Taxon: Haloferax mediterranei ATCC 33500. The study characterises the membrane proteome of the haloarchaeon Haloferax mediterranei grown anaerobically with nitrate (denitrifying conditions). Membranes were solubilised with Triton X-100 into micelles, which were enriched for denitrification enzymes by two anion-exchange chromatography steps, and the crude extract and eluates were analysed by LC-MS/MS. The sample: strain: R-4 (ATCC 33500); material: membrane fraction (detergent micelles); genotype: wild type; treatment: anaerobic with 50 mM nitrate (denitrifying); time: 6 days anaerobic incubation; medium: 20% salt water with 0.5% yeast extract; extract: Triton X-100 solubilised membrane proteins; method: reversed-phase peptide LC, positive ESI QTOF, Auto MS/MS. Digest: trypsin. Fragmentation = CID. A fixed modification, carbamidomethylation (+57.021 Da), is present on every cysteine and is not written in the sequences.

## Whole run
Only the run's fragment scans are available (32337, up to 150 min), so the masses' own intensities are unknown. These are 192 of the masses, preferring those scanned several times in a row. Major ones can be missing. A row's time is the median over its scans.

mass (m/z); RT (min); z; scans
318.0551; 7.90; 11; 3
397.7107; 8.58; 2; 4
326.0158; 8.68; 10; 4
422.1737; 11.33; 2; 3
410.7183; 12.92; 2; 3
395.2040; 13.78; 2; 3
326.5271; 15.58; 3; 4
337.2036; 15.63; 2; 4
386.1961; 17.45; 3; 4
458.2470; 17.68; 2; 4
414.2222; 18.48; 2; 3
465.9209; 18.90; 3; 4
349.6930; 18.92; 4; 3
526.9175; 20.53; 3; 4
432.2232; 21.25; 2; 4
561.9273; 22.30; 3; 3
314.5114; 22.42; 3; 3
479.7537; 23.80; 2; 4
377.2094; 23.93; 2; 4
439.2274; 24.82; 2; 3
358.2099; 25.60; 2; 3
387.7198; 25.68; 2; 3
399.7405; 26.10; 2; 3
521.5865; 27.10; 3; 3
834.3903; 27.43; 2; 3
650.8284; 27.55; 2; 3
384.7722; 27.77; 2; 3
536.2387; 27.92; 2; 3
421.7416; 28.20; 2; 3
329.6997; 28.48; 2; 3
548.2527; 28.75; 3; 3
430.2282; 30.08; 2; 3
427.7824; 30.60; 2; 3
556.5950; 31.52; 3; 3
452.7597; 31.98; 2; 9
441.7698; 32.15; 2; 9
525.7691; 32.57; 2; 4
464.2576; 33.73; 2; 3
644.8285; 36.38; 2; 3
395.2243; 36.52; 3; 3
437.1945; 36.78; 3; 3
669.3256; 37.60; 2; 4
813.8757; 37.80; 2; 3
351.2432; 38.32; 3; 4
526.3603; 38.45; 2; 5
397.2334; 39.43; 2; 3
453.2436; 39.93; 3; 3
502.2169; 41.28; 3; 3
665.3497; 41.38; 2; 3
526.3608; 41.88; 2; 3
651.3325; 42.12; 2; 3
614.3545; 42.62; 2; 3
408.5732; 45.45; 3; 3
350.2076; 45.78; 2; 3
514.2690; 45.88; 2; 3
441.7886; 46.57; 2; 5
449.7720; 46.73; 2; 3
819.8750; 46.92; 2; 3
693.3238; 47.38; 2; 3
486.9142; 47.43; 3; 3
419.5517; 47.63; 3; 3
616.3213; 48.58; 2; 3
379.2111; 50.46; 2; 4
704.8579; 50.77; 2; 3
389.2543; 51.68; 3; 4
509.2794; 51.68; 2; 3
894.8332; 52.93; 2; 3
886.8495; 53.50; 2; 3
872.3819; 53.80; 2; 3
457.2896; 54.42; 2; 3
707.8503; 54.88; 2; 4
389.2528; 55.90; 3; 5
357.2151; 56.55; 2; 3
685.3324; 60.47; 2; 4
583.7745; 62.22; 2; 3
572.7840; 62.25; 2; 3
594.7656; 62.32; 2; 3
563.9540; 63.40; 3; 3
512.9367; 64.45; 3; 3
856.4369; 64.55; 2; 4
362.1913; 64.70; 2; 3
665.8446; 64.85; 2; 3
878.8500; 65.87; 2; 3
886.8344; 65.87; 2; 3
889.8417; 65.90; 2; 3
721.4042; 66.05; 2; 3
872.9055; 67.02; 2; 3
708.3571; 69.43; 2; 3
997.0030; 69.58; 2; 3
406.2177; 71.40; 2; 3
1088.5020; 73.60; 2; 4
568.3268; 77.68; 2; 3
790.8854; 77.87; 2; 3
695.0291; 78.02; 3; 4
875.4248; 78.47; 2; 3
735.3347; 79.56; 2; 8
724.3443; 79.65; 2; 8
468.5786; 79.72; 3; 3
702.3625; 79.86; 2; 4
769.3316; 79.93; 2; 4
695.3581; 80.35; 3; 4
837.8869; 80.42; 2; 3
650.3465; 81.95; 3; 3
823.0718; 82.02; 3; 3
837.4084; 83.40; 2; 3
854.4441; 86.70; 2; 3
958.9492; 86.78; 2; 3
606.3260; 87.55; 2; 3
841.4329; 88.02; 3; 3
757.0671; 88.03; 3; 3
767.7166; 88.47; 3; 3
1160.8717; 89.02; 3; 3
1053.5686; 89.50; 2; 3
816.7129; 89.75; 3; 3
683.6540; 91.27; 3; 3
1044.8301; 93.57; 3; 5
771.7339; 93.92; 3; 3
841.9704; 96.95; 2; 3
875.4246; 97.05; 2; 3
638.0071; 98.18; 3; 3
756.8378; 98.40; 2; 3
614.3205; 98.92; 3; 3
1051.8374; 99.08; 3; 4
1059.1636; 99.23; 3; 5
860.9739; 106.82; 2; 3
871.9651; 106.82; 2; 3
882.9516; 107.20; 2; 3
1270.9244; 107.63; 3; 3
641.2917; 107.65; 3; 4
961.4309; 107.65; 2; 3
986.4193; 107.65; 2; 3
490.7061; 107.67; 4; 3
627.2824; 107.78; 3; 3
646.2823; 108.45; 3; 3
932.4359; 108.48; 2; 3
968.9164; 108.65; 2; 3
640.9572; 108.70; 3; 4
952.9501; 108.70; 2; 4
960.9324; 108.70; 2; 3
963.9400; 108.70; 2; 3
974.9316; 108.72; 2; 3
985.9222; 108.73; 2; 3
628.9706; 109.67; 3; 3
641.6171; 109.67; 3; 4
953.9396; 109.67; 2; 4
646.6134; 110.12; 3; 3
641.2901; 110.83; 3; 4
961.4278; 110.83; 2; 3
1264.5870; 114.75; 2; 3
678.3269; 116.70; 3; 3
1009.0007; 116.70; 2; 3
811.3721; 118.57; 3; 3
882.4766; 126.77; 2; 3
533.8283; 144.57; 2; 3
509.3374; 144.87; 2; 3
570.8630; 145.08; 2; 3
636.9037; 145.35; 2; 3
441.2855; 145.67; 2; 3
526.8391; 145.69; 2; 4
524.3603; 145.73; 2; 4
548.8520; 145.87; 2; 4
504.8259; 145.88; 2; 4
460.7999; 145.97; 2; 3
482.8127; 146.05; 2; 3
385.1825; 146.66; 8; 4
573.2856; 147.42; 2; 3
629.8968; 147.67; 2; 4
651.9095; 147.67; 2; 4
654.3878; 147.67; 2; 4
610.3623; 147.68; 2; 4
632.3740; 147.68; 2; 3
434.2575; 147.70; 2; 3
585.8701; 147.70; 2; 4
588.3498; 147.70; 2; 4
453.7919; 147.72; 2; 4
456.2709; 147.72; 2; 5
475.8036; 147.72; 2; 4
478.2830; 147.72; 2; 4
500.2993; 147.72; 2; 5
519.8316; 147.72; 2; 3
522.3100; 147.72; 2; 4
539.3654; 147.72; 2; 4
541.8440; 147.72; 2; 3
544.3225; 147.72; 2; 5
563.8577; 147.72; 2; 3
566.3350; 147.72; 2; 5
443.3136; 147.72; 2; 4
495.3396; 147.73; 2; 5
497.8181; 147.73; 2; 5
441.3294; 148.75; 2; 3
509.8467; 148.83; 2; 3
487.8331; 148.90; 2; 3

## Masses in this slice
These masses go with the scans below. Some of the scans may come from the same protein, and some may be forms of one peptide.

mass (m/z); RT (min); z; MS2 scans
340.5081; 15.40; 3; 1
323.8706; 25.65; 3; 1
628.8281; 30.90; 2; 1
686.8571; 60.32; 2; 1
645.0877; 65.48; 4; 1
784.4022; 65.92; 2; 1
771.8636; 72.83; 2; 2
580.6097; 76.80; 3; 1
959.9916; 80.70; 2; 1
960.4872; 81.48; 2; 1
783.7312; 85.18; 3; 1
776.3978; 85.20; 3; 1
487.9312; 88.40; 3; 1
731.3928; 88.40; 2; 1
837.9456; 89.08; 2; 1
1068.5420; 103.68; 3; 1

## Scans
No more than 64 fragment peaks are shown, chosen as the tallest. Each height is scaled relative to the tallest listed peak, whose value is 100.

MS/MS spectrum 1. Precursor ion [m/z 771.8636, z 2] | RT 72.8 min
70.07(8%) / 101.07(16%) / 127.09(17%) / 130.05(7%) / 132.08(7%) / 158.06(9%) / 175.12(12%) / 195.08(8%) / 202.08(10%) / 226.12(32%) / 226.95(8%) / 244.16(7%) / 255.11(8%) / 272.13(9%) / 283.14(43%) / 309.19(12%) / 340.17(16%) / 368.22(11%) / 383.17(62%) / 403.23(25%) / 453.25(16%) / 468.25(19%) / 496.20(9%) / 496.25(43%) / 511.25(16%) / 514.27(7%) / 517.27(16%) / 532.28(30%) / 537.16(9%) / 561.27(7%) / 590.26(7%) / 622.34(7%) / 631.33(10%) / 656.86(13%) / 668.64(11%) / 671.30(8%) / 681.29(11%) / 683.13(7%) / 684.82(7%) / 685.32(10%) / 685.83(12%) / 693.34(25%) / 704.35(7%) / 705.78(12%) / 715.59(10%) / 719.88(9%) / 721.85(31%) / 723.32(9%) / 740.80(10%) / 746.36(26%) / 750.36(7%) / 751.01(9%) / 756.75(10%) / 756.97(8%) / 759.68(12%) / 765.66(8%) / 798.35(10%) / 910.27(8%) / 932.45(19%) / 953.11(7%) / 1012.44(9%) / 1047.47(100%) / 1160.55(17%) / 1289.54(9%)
Peak labels: no assignments
Assignment: not identified

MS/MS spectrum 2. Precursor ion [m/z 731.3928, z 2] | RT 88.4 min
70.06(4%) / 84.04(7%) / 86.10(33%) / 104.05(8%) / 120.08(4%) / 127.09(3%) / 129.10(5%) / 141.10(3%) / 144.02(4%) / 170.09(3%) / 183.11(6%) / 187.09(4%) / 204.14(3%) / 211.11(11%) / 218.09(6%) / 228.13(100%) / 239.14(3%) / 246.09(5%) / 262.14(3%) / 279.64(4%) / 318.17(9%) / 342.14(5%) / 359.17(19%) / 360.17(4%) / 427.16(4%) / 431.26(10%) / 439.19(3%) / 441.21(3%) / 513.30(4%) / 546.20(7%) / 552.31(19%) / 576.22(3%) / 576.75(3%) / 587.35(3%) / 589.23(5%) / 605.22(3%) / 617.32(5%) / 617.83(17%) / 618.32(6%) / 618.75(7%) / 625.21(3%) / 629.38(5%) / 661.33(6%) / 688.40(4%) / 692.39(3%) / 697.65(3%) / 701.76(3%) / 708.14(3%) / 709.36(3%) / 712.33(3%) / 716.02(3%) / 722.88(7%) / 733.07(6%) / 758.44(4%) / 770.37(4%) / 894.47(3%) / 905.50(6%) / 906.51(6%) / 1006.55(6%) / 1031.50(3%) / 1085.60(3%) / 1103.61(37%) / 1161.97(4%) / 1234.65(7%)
Peak labels: Imm-P (70.06) | Imm-E-H2O (84.04) | Imm-L/I (86.10) | Imm-M (104.05) | Imm-F (120.08) | b2-NH3+ (211.11) | b2+ (228.13) | internal-NM (246.09) | y3+ (318.17) | b3-NH3+ (342.14) | b3+ (359.17) | y4+ (431.26) | b4-NH3+ (439.19) | y5-NH3+ (513.30) | y10++ (552.31) | y11++ (617.83) | p-NH3++ (722.88) | y7+ (758.44) | y8+ (905.50) | y9+ (1006.55) | b9+ (1031.50) | y10-H2O+ (1085.60) | y10+ (1103.61) | y11+ (1234.65)
Assignment: INMPTFEVVLGNK
Reliability: 99%
Source protein: Adhesin (znuA, I3R775)

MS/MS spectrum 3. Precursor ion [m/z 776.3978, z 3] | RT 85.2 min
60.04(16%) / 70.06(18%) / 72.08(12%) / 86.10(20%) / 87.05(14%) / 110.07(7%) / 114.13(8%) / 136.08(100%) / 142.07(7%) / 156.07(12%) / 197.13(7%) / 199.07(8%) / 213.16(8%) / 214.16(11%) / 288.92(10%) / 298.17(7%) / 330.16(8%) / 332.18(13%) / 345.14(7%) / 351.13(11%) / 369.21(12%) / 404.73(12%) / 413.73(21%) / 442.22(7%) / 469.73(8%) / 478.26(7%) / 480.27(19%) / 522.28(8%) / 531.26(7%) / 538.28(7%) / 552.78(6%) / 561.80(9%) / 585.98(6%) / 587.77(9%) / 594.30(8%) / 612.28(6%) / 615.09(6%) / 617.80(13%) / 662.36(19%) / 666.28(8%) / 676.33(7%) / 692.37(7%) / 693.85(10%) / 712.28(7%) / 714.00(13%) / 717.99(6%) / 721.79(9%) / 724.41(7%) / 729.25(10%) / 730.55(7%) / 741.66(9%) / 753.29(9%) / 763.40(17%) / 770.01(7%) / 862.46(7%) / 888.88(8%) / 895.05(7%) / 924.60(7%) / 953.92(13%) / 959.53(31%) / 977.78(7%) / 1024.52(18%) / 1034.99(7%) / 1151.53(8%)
Peak labels: Imm-S (60.04) | Imm-P (70.06) | Imm-V (72.08) | Imm-L/I (86.10) | Imm-Y (136.08) | a2+ (214.16) | internal-PVT (298.17) | y9++ (480.27) | b5-NH3+ (538.28) | y10++ (561.80) | y6+ (662.36) | y7+ (763.40) | y8+ (862.46) | y9+ (959.53) | b10-H2O+ (1024.52) | y19-NH3++ (1034.99)
Assignment: QLIAETAVESYYPVTPYAGVR
Reliability: 90%
Source protein: Adhesin (znuA, I3R775)

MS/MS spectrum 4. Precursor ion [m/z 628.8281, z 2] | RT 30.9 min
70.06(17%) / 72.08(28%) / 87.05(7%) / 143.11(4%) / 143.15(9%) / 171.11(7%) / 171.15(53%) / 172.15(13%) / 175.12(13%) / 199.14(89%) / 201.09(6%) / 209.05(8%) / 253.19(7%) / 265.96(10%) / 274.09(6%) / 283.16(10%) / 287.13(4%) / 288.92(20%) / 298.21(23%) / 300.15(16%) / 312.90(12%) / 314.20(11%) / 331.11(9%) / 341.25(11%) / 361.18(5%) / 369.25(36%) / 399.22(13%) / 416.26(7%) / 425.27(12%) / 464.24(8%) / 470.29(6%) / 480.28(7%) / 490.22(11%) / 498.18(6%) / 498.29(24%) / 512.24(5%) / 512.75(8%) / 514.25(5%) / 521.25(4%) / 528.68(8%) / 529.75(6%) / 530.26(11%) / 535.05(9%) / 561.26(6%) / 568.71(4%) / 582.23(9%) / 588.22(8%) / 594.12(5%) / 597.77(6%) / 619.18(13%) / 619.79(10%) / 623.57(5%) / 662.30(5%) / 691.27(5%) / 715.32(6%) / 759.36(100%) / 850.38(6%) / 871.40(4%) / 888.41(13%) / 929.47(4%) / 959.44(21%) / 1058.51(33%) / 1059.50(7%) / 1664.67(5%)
Peak labels: Imm-P (70.06) | Imm-V (72.08) | internal-VA (171.11) | a2+ (171.15) | a2+ isotope (172.15) | y1+ (175.12) | b2+ (199.14) | internal-AE (201.09) | y2-NH3+ (287.13) | b3+ (298.21) | internal-VAE (300.15) | a4+ (341.25) | y3+ (361.18) | b4+ (369.25) | a5+ (470.29) | b5-H2O+ (480.28) | y4+ (490.22) | b5+ (498.29) | y10-NH3++ (521.25) | y10++ (529.75) | y5+ (561.26) | y6+ (662.30) | y7+ (759.36) | y8+ (888.41) | y9+ (959.44) | y10+ (1058.51)
Assignment: VVVAEPTAEGER
Reliability: 99%
Source protein: DNA binding protein putative transcriptional regulator (acrR, I3R727)

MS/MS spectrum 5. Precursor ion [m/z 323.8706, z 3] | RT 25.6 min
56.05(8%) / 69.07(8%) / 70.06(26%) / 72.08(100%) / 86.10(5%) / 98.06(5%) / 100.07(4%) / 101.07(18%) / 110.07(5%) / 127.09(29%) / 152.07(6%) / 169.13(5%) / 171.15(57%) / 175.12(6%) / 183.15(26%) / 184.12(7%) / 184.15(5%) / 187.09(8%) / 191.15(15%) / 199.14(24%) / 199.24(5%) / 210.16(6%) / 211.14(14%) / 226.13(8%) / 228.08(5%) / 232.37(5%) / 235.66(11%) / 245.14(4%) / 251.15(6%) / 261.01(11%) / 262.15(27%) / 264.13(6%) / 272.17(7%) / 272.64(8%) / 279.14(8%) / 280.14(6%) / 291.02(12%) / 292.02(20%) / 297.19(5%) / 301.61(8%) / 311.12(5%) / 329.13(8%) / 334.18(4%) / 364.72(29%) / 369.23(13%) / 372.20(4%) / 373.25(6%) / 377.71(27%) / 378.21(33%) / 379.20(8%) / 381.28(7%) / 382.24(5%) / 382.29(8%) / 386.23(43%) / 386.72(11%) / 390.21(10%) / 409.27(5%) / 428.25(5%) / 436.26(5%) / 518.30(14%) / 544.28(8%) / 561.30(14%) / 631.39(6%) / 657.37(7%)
Peak labels: no assignments
Assignment: no reliable match

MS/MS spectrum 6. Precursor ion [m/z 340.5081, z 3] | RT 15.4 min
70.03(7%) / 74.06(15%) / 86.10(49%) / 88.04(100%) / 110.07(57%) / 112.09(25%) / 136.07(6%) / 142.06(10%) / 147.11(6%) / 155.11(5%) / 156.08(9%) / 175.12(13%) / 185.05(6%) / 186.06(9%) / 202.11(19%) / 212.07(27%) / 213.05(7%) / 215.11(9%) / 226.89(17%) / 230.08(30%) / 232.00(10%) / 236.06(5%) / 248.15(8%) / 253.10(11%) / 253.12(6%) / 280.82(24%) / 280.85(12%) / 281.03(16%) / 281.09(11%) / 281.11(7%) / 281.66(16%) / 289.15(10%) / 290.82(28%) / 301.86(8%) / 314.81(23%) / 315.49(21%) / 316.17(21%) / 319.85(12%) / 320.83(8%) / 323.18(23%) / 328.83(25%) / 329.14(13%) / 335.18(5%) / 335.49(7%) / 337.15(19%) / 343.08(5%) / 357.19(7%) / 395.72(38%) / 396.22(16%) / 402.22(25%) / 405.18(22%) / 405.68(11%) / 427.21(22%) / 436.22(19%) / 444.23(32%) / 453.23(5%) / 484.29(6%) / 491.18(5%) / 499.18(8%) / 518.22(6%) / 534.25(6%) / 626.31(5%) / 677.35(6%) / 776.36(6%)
Peak labels: Imm-L/I (86.10) | a1+ (88.04) | Imm-H (110.07) | Imm-R-NH3 (112.09) | y1+ (175.12) | b2-H2O+ (212.07) | b2-NH3+ (213.05) | b2+ (230.08) | y4++ (281.66) | y6++ (395.72) | y7-NH3++ (444.23) | y5+ (677.35)
Assignment: DNLDHLHR
Reliability: 90%
Source protein: Oligoendopeptidase (pepF, I3R5W6)

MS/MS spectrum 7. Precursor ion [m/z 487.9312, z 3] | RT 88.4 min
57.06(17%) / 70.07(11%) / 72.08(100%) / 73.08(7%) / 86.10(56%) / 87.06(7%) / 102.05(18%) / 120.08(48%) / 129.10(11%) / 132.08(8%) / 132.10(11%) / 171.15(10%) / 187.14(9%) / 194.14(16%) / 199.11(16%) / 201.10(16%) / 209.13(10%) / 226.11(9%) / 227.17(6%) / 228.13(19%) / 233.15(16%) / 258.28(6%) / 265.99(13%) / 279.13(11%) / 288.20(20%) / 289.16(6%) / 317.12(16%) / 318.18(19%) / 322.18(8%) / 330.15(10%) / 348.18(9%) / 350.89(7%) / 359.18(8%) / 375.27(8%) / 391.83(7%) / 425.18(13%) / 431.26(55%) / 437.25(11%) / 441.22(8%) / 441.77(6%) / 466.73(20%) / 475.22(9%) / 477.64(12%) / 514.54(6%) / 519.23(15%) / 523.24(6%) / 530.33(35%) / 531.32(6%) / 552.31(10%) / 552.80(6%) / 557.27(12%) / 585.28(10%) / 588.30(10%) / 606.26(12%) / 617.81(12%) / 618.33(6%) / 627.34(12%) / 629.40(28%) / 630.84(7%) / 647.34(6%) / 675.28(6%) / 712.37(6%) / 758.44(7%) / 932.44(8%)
The same neutral mass as scan 2, at another charge and at about the same time. Recurring here: that scan's b2+, b3+, y3+, y4+, y7+ and y10++.
Peak labels: Imm-P (70.07) | Imm-V (72.08) | Imm-V isotope (73.08) | Imm-L/I (86.10) | Imm-N (87.06) | Imm-E (102.05) | Imm-F (120.08) | y1-H2O+ (129.10) | internal-PT (199.11) | b2+ (228.13) | y3+ (318.18) | internal-MPT (330.15) | b3+ (359.18) | y4+ (431.26) | internal-PTFE (475.22) | y5+ (530.33) | y10++ (552.31) | b5+ (557.27) | y6+ (629.40) | y7+ (758.44) | b8+ (932.44)
Assignment: INMPTFEVVLGNK
Reliability: 99%
Source protein: Adhesin (znuA, I3R775)

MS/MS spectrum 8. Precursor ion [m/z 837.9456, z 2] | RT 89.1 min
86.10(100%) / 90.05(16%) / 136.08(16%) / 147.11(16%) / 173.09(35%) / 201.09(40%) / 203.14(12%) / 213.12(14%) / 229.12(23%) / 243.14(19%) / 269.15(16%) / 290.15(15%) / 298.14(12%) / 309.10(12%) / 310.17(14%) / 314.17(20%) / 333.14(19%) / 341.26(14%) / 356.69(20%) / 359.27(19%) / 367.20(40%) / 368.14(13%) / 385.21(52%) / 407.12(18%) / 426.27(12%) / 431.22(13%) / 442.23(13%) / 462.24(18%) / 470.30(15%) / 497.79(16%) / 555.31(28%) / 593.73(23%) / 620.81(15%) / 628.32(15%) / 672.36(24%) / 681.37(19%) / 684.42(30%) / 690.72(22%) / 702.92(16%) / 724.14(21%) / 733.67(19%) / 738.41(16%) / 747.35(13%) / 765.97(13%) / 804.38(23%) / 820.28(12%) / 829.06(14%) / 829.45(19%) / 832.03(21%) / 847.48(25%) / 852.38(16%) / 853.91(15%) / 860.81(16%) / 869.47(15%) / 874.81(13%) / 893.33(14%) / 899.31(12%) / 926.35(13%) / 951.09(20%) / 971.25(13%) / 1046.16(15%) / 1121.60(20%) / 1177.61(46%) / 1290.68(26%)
Peak labels: Imm-L/I (86.10) | Imm-Y (136.08) | y1+ (147.11) | a2+ (173.09) | b2+ (201.09) | internal-LD (229.12) | b3+ (314.17) | y3+ (359.27) | b4-H2O+ (367.20) | b4+ (385.21) | b6+ (555.31) | y13-H2O++ (672.36) | y13++ (681.37) | y6+ (684.42) | y7+ (847.48) | y11+ (1177.61) | y12+ (1290.68)
Assignment: EALALGGSEYPLDVLK
Reliability: 90%
Source protein: Oligoendopeptidase (pepF, I3R5W6)

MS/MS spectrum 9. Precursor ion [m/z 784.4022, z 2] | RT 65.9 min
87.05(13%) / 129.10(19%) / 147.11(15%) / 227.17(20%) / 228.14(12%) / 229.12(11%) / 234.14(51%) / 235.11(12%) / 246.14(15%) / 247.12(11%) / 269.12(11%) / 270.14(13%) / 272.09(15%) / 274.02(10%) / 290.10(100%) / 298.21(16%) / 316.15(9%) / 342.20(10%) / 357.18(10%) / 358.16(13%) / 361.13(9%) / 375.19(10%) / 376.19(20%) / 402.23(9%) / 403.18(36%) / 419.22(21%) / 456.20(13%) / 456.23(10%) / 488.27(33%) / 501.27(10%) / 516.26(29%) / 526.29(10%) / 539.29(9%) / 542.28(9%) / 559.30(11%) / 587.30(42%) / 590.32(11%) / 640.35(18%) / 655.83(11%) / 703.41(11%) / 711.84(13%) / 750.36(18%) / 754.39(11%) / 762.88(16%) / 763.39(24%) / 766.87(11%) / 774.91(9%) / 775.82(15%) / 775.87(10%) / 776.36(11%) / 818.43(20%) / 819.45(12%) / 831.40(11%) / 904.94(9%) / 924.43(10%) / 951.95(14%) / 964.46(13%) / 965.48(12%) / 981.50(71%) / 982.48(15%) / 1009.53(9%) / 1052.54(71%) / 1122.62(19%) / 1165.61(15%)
Peak labels: no assignments
Assignment: unidentified

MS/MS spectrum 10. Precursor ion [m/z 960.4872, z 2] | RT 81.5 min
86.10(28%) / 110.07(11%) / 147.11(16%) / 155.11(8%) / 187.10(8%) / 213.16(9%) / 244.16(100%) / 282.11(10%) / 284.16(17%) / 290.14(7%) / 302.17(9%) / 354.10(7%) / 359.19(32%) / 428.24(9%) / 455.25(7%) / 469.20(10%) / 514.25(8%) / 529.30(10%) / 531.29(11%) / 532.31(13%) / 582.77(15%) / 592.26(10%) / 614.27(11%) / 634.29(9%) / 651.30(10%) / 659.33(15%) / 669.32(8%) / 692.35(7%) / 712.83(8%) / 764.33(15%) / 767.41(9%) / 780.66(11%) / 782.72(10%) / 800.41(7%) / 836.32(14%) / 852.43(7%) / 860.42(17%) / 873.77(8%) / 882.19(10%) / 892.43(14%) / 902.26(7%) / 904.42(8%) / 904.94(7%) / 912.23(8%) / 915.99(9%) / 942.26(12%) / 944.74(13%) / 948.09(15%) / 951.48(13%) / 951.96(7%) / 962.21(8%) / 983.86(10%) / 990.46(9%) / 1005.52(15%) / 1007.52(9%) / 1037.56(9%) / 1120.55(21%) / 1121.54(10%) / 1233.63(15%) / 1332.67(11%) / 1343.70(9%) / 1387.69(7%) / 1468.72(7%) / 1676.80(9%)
Peak labels: Imm-L/I (86.10) | y1+ (147.11) | internal-VI (213.16) | y2+ (244.16) | b3-H2O+ (284.16) | b3+ (302.17) | y3+ (359.19) | y4-NH3+ (455.25) | y5+ (529.30) | b7-H2O+ (669.32) | y6+ (692.35) | b8+ (800.41) | y16++ (860.42) | y8+ (892.43) | p-H2O++ (951.48) | p-NH3++ (951.96) | y9+ (1005.52) | y10+ (1120.55) | y11+ (1233.63) | b16+ (1676.80)
Assignment: LSTNN(deam)GVIDLEAYGIDPK
Reliability: 85%
Next best: LSTN(deam)NGVIDLEAYGIDPK (prob. 10%)
Too few site-determining ions to place the modification firmly.
Source protein: Permease (perM, I3R8H4)

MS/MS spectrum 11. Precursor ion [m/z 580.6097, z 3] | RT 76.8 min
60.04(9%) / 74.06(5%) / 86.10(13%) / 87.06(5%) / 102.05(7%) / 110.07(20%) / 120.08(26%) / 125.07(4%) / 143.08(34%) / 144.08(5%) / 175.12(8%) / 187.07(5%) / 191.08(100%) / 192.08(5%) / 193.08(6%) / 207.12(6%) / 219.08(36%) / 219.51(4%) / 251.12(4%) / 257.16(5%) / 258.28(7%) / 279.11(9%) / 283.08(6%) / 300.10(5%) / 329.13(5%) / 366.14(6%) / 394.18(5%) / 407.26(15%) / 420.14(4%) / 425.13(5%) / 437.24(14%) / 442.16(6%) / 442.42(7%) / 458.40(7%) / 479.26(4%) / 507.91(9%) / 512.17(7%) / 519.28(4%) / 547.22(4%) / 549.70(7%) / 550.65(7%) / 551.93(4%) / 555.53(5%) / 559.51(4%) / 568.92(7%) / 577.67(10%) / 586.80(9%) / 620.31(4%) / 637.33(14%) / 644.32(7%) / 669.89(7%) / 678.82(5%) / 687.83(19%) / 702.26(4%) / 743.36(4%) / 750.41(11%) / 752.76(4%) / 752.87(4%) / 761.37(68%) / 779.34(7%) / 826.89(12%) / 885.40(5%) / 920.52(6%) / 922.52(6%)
Peak labels: a1+ (60.04) | Imm-L/I (86.10) | Imm-H (110.07) | Imm-F (120.08) | y1+ (175.12) | a2+ (191.08) | b2+ (219.08) | y2-NH3+ (257.16) | internal-MF (279.11) | y3+ (437.24) | y10++ (586.80) | y5+ (637.33) | y11++ (644.32) | y12-H2O++ (678.82) | y12++ (687.83) | y6+ (750.41) | y13++ (761.37) | y14++ (826.89) | y8+ (920.52)
Assignment: SMFSDDHGILEAYVR
Reliability: 99%
Source protein: Permease (perM, I3R8H4)

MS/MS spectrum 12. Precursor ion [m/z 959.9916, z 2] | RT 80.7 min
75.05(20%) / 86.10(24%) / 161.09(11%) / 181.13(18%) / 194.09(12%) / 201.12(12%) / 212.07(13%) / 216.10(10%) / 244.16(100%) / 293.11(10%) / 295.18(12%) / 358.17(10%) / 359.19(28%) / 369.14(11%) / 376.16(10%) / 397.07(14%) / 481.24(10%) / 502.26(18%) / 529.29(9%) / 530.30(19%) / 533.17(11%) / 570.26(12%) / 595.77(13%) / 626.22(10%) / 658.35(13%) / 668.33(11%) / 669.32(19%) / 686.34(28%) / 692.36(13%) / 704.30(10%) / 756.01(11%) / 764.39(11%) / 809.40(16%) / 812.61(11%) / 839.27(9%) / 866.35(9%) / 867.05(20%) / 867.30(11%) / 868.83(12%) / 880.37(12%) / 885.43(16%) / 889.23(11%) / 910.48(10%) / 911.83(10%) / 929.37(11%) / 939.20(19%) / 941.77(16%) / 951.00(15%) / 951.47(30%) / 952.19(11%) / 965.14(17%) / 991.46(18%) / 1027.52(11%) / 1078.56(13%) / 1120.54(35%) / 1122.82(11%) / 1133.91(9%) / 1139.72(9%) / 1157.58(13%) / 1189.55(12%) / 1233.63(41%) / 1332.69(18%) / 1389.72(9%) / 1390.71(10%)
Against scan 10, the neutral mass is about 0.99 Da lighter. The peaks in common include that scan's y2+, y3+, y5+, y6+, y10+ and y11+.
Peak labels: Imm-L/I (86.10) | b2+ (201.12) | internal-TN (216.10) | y2+ (244.16) | y3+ (359.19) | y5+ (529.29) | y12-NH3++ (658.35) | b7-H2O+ (668.33) | b7-NH3+ (669.32) | b7+ (686.34) | y6+ (692.36) | y15++ (809.40) | p-NH3++ (951.47) | y10+ (1120.54) | y11+ (1233.63) | y12+ (1332.69) | y13+ (1389.72)
Assignment: LSTNNGVIDLEAYGIDPK
Reliability: 99%
Source protein: Permease (perM, I3R8H4)

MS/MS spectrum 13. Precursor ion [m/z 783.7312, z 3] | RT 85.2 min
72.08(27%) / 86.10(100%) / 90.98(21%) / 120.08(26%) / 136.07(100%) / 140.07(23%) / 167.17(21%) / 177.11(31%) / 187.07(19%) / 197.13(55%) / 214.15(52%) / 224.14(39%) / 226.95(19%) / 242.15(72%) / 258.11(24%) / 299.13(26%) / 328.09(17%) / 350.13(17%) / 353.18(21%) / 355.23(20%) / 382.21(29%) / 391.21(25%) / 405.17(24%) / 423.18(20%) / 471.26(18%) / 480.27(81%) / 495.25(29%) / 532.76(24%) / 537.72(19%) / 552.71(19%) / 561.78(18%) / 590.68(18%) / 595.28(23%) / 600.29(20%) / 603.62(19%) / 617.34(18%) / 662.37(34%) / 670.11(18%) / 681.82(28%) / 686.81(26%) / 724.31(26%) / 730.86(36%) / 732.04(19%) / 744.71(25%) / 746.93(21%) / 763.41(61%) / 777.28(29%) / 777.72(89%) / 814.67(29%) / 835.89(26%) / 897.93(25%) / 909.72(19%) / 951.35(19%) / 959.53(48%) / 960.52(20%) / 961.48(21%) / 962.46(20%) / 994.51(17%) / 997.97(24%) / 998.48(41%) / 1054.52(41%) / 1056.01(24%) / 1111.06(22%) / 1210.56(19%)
Peak labels: Imm-V (72.08) | Imm-L/I (86.10) | Imm-Y (136.07) | internal-PV (197.13) | a2+ (214.15) | b2-H2O+ (224.14) | b2+ (242.15) | b3+ (355.23) | y7++ (382.21) | y9-H2O++ (471.26) | y9++ (480.27) | y7+ (763.41) | p-H2O+++ (777.72) | y16++ (897.93) | y9+ (959.53) | y17++ (962.46) | y18++ (997.97) | y18++ isotope (998.48) | y19++ (1054.52) | y20++ (1111.06) | b11-NH3+ (1210.56)
Assignment: QLIAETAVESYYPVTPYAGVR + a sodium ion in place of a proton (+21.982 Da) (site open)
Reliability: 40%
Source protein: Adhesin (znuA, I3R775), if the peptide is right

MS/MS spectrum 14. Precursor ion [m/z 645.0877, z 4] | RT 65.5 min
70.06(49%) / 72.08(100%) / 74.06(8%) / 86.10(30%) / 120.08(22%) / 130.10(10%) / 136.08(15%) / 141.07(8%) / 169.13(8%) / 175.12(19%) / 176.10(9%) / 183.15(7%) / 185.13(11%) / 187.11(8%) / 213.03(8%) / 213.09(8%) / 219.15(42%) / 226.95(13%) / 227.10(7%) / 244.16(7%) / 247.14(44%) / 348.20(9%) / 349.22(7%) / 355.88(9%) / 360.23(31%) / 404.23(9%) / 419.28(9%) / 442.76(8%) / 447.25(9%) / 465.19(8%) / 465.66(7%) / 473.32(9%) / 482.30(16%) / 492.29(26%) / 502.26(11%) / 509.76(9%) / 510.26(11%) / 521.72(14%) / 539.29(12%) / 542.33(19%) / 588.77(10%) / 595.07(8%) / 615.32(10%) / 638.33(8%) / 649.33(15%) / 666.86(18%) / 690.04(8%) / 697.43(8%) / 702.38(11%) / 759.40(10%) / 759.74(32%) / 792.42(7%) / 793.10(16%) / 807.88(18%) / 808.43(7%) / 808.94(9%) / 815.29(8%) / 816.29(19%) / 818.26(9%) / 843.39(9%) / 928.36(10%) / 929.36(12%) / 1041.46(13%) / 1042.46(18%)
Peak labels: Imm-P (70.06) | Imm-V (72.08) | Imm-L/I (86.10) | Imm-Y (136.08) | y1+ (175.12) | internal-PIH (348.20) | y6++ (349.22) | y4+ (482.30) | y9++ (492.29) | y15+++ (539.29) | b6+ (649.33) | y12++ (666.86) | y6+ (697.43) | y13++ (702.38) | y21+++ (759.40) | y22+++ (792.42) | y15++ (808.43) | y15++ isotope (808.94)
Assignment: SDVPIHIAEPDASYVTGQSKPPIR
Reliability: 90%
Source protein: MBL fold metallo-hydrolase (gloB, I3R3E3)

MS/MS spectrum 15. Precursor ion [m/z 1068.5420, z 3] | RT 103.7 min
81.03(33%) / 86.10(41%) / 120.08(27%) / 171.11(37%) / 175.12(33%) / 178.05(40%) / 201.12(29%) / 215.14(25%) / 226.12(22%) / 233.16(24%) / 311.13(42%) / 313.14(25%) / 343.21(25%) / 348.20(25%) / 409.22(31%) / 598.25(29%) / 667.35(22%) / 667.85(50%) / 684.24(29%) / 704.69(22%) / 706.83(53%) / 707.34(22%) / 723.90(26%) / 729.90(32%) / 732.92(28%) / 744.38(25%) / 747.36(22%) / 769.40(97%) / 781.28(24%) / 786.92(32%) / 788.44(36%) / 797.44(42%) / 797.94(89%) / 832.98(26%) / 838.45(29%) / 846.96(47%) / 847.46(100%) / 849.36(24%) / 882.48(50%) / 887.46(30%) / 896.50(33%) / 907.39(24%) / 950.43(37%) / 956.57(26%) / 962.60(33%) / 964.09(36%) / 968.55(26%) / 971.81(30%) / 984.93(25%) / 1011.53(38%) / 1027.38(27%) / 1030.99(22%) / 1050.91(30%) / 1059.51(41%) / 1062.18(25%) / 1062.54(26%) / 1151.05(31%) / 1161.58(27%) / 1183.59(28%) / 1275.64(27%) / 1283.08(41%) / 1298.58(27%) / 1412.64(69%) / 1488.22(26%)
Peak labels: Imm-L/I (86.10) | Imm-F (120.08) | y1+ (175.12) | a2+ (233.16) | y3+ (409.22) | y13++ (706.83) | b13-H2O++ (723.90) | b13++ (732.92) | y14-H2O++ (747.36) | y7+ (769.40) | b14-H2O++ (788.44) | b14++ (797.44) | b15-NH3++ (838.45) | b15++ (846.96) | y8+ (882.48) | b16++ (896.50) | b8+ (956.57) | y9+ (1011.53) | p-H2O+++ (1062.54) | b21++ (1161.58) | y11+ (1183.59) | y12+ (1298.58) | y13+ (1412.64)
Assignment: LFSPLLERPTNPVEVVNDGDELGGFVAYR
Reliability: 90%
Source protein: MBL fold metallo-hydrolase (gloB, I3R3E3)

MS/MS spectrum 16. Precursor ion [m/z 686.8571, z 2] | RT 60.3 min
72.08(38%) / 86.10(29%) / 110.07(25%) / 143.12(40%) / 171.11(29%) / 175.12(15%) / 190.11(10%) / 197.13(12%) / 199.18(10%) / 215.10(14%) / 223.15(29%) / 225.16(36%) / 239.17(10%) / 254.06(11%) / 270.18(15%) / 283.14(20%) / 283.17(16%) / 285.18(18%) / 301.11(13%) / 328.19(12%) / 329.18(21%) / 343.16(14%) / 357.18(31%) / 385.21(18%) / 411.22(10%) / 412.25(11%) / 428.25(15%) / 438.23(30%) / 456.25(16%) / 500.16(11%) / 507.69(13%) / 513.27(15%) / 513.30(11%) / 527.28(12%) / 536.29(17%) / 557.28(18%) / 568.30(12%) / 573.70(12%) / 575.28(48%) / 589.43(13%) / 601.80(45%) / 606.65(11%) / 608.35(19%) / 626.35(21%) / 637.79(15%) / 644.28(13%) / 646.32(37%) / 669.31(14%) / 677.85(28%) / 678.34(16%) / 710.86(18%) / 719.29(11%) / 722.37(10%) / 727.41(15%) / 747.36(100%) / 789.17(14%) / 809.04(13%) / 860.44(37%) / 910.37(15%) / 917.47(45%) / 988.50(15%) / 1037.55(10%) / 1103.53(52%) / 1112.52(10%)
Peak labels: Imm-V (72.08) | Imm-L/I (86.10) | a2+ (143.12) | b2+ (171.11) | y1+ (175.12) | internal-VD (215.10) | b3+ (270.18) | internal-LVD (328.19) | internal-DAGL (357.18) | b4+ (385.21) | a5+ (428.25) | b5-H2O+ (438.23) | b5+ (456.25) | b6+ (513.27) | y5+ (575.28) | y12++ (601.80) | b7+ (626.35) | y6+ (646.32) | p-H2O++ (677.85) | p-NH3++ (678.34) | b8+ (727.41) | y7+ (747.36) | y8+ (860.44) | y9+ (917.47) | y10+ (988.50) | y11+ (1103.53)
Assignment: GLVDAGLTAGDIDR
Reliability: 99%
Source protein: MBL fold metallo-hydrolase (gloB, I3R3E3)

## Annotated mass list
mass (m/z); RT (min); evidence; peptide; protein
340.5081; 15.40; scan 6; DNLDHLHR; pepF
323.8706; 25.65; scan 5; not assigned; -
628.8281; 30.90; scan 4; VVVAEPTAEGER; acrR
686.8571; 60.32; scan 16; GLVDAGLTAGDIDR; gloB
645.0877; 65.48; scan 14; SDVPIHIAEPDASYVTGQSKPPIR; gloB
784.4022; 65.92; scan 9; not assigned; -
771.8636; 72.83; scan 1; not assigned; -
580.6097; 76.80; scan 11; SMFSDDHGILEAYVR; perM
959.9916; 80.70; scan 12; LSTNNGVIDLEAYGIDPK; perM
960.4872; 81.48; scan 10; LSTNN(deam)GVIDLEAYGIDPK (site uncertain); perM
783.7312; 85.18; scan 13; QLIAETAVESYYPVTPYAGVR + a sodium ion in place of a proton (+21.982 Da) (site open) (only a guess); znuA, if the peptide is right
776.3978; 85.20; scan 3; QLIAETAVESYYPVTPYAGVR; znuA
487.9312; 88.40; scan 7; INMPTFEVVLGNK; znuA
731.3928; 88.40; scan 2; INMPTFEVVLGNK; znuA
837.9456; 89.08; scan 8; EALALGGSEYPLDVLK; pepF
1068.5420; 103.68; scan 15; LFSPLLERPTNPVEVVNDGDELGGFVAYR; gloB

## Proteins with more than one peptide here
- Scans 2, 3 and 7: 2 peptides of Adhesin (znuA, I3R775). These scans cover residues 291-311 and 328-340 of its 358 residues. Scan 13 may belong here too.
- Scans 6 and 8: 2 peptides of Oligoendopeptidase (pepF, I3R5W6). These scans cover residues 278-285 and 551-566 of its 599 residues.
- Scans 10, 11 and 12: 2 peptides of Permease (perM, I3R8H4). These scans cover residues 96-113 and 185-199 of its 432 residues.
- Scans 14, 15 and 16: 3 peptides of MBL fold metallo-hydrolase (gloB, I3R3E3). These scans cover residues 44-57, 78-101 and 110-138 of its 224 residues.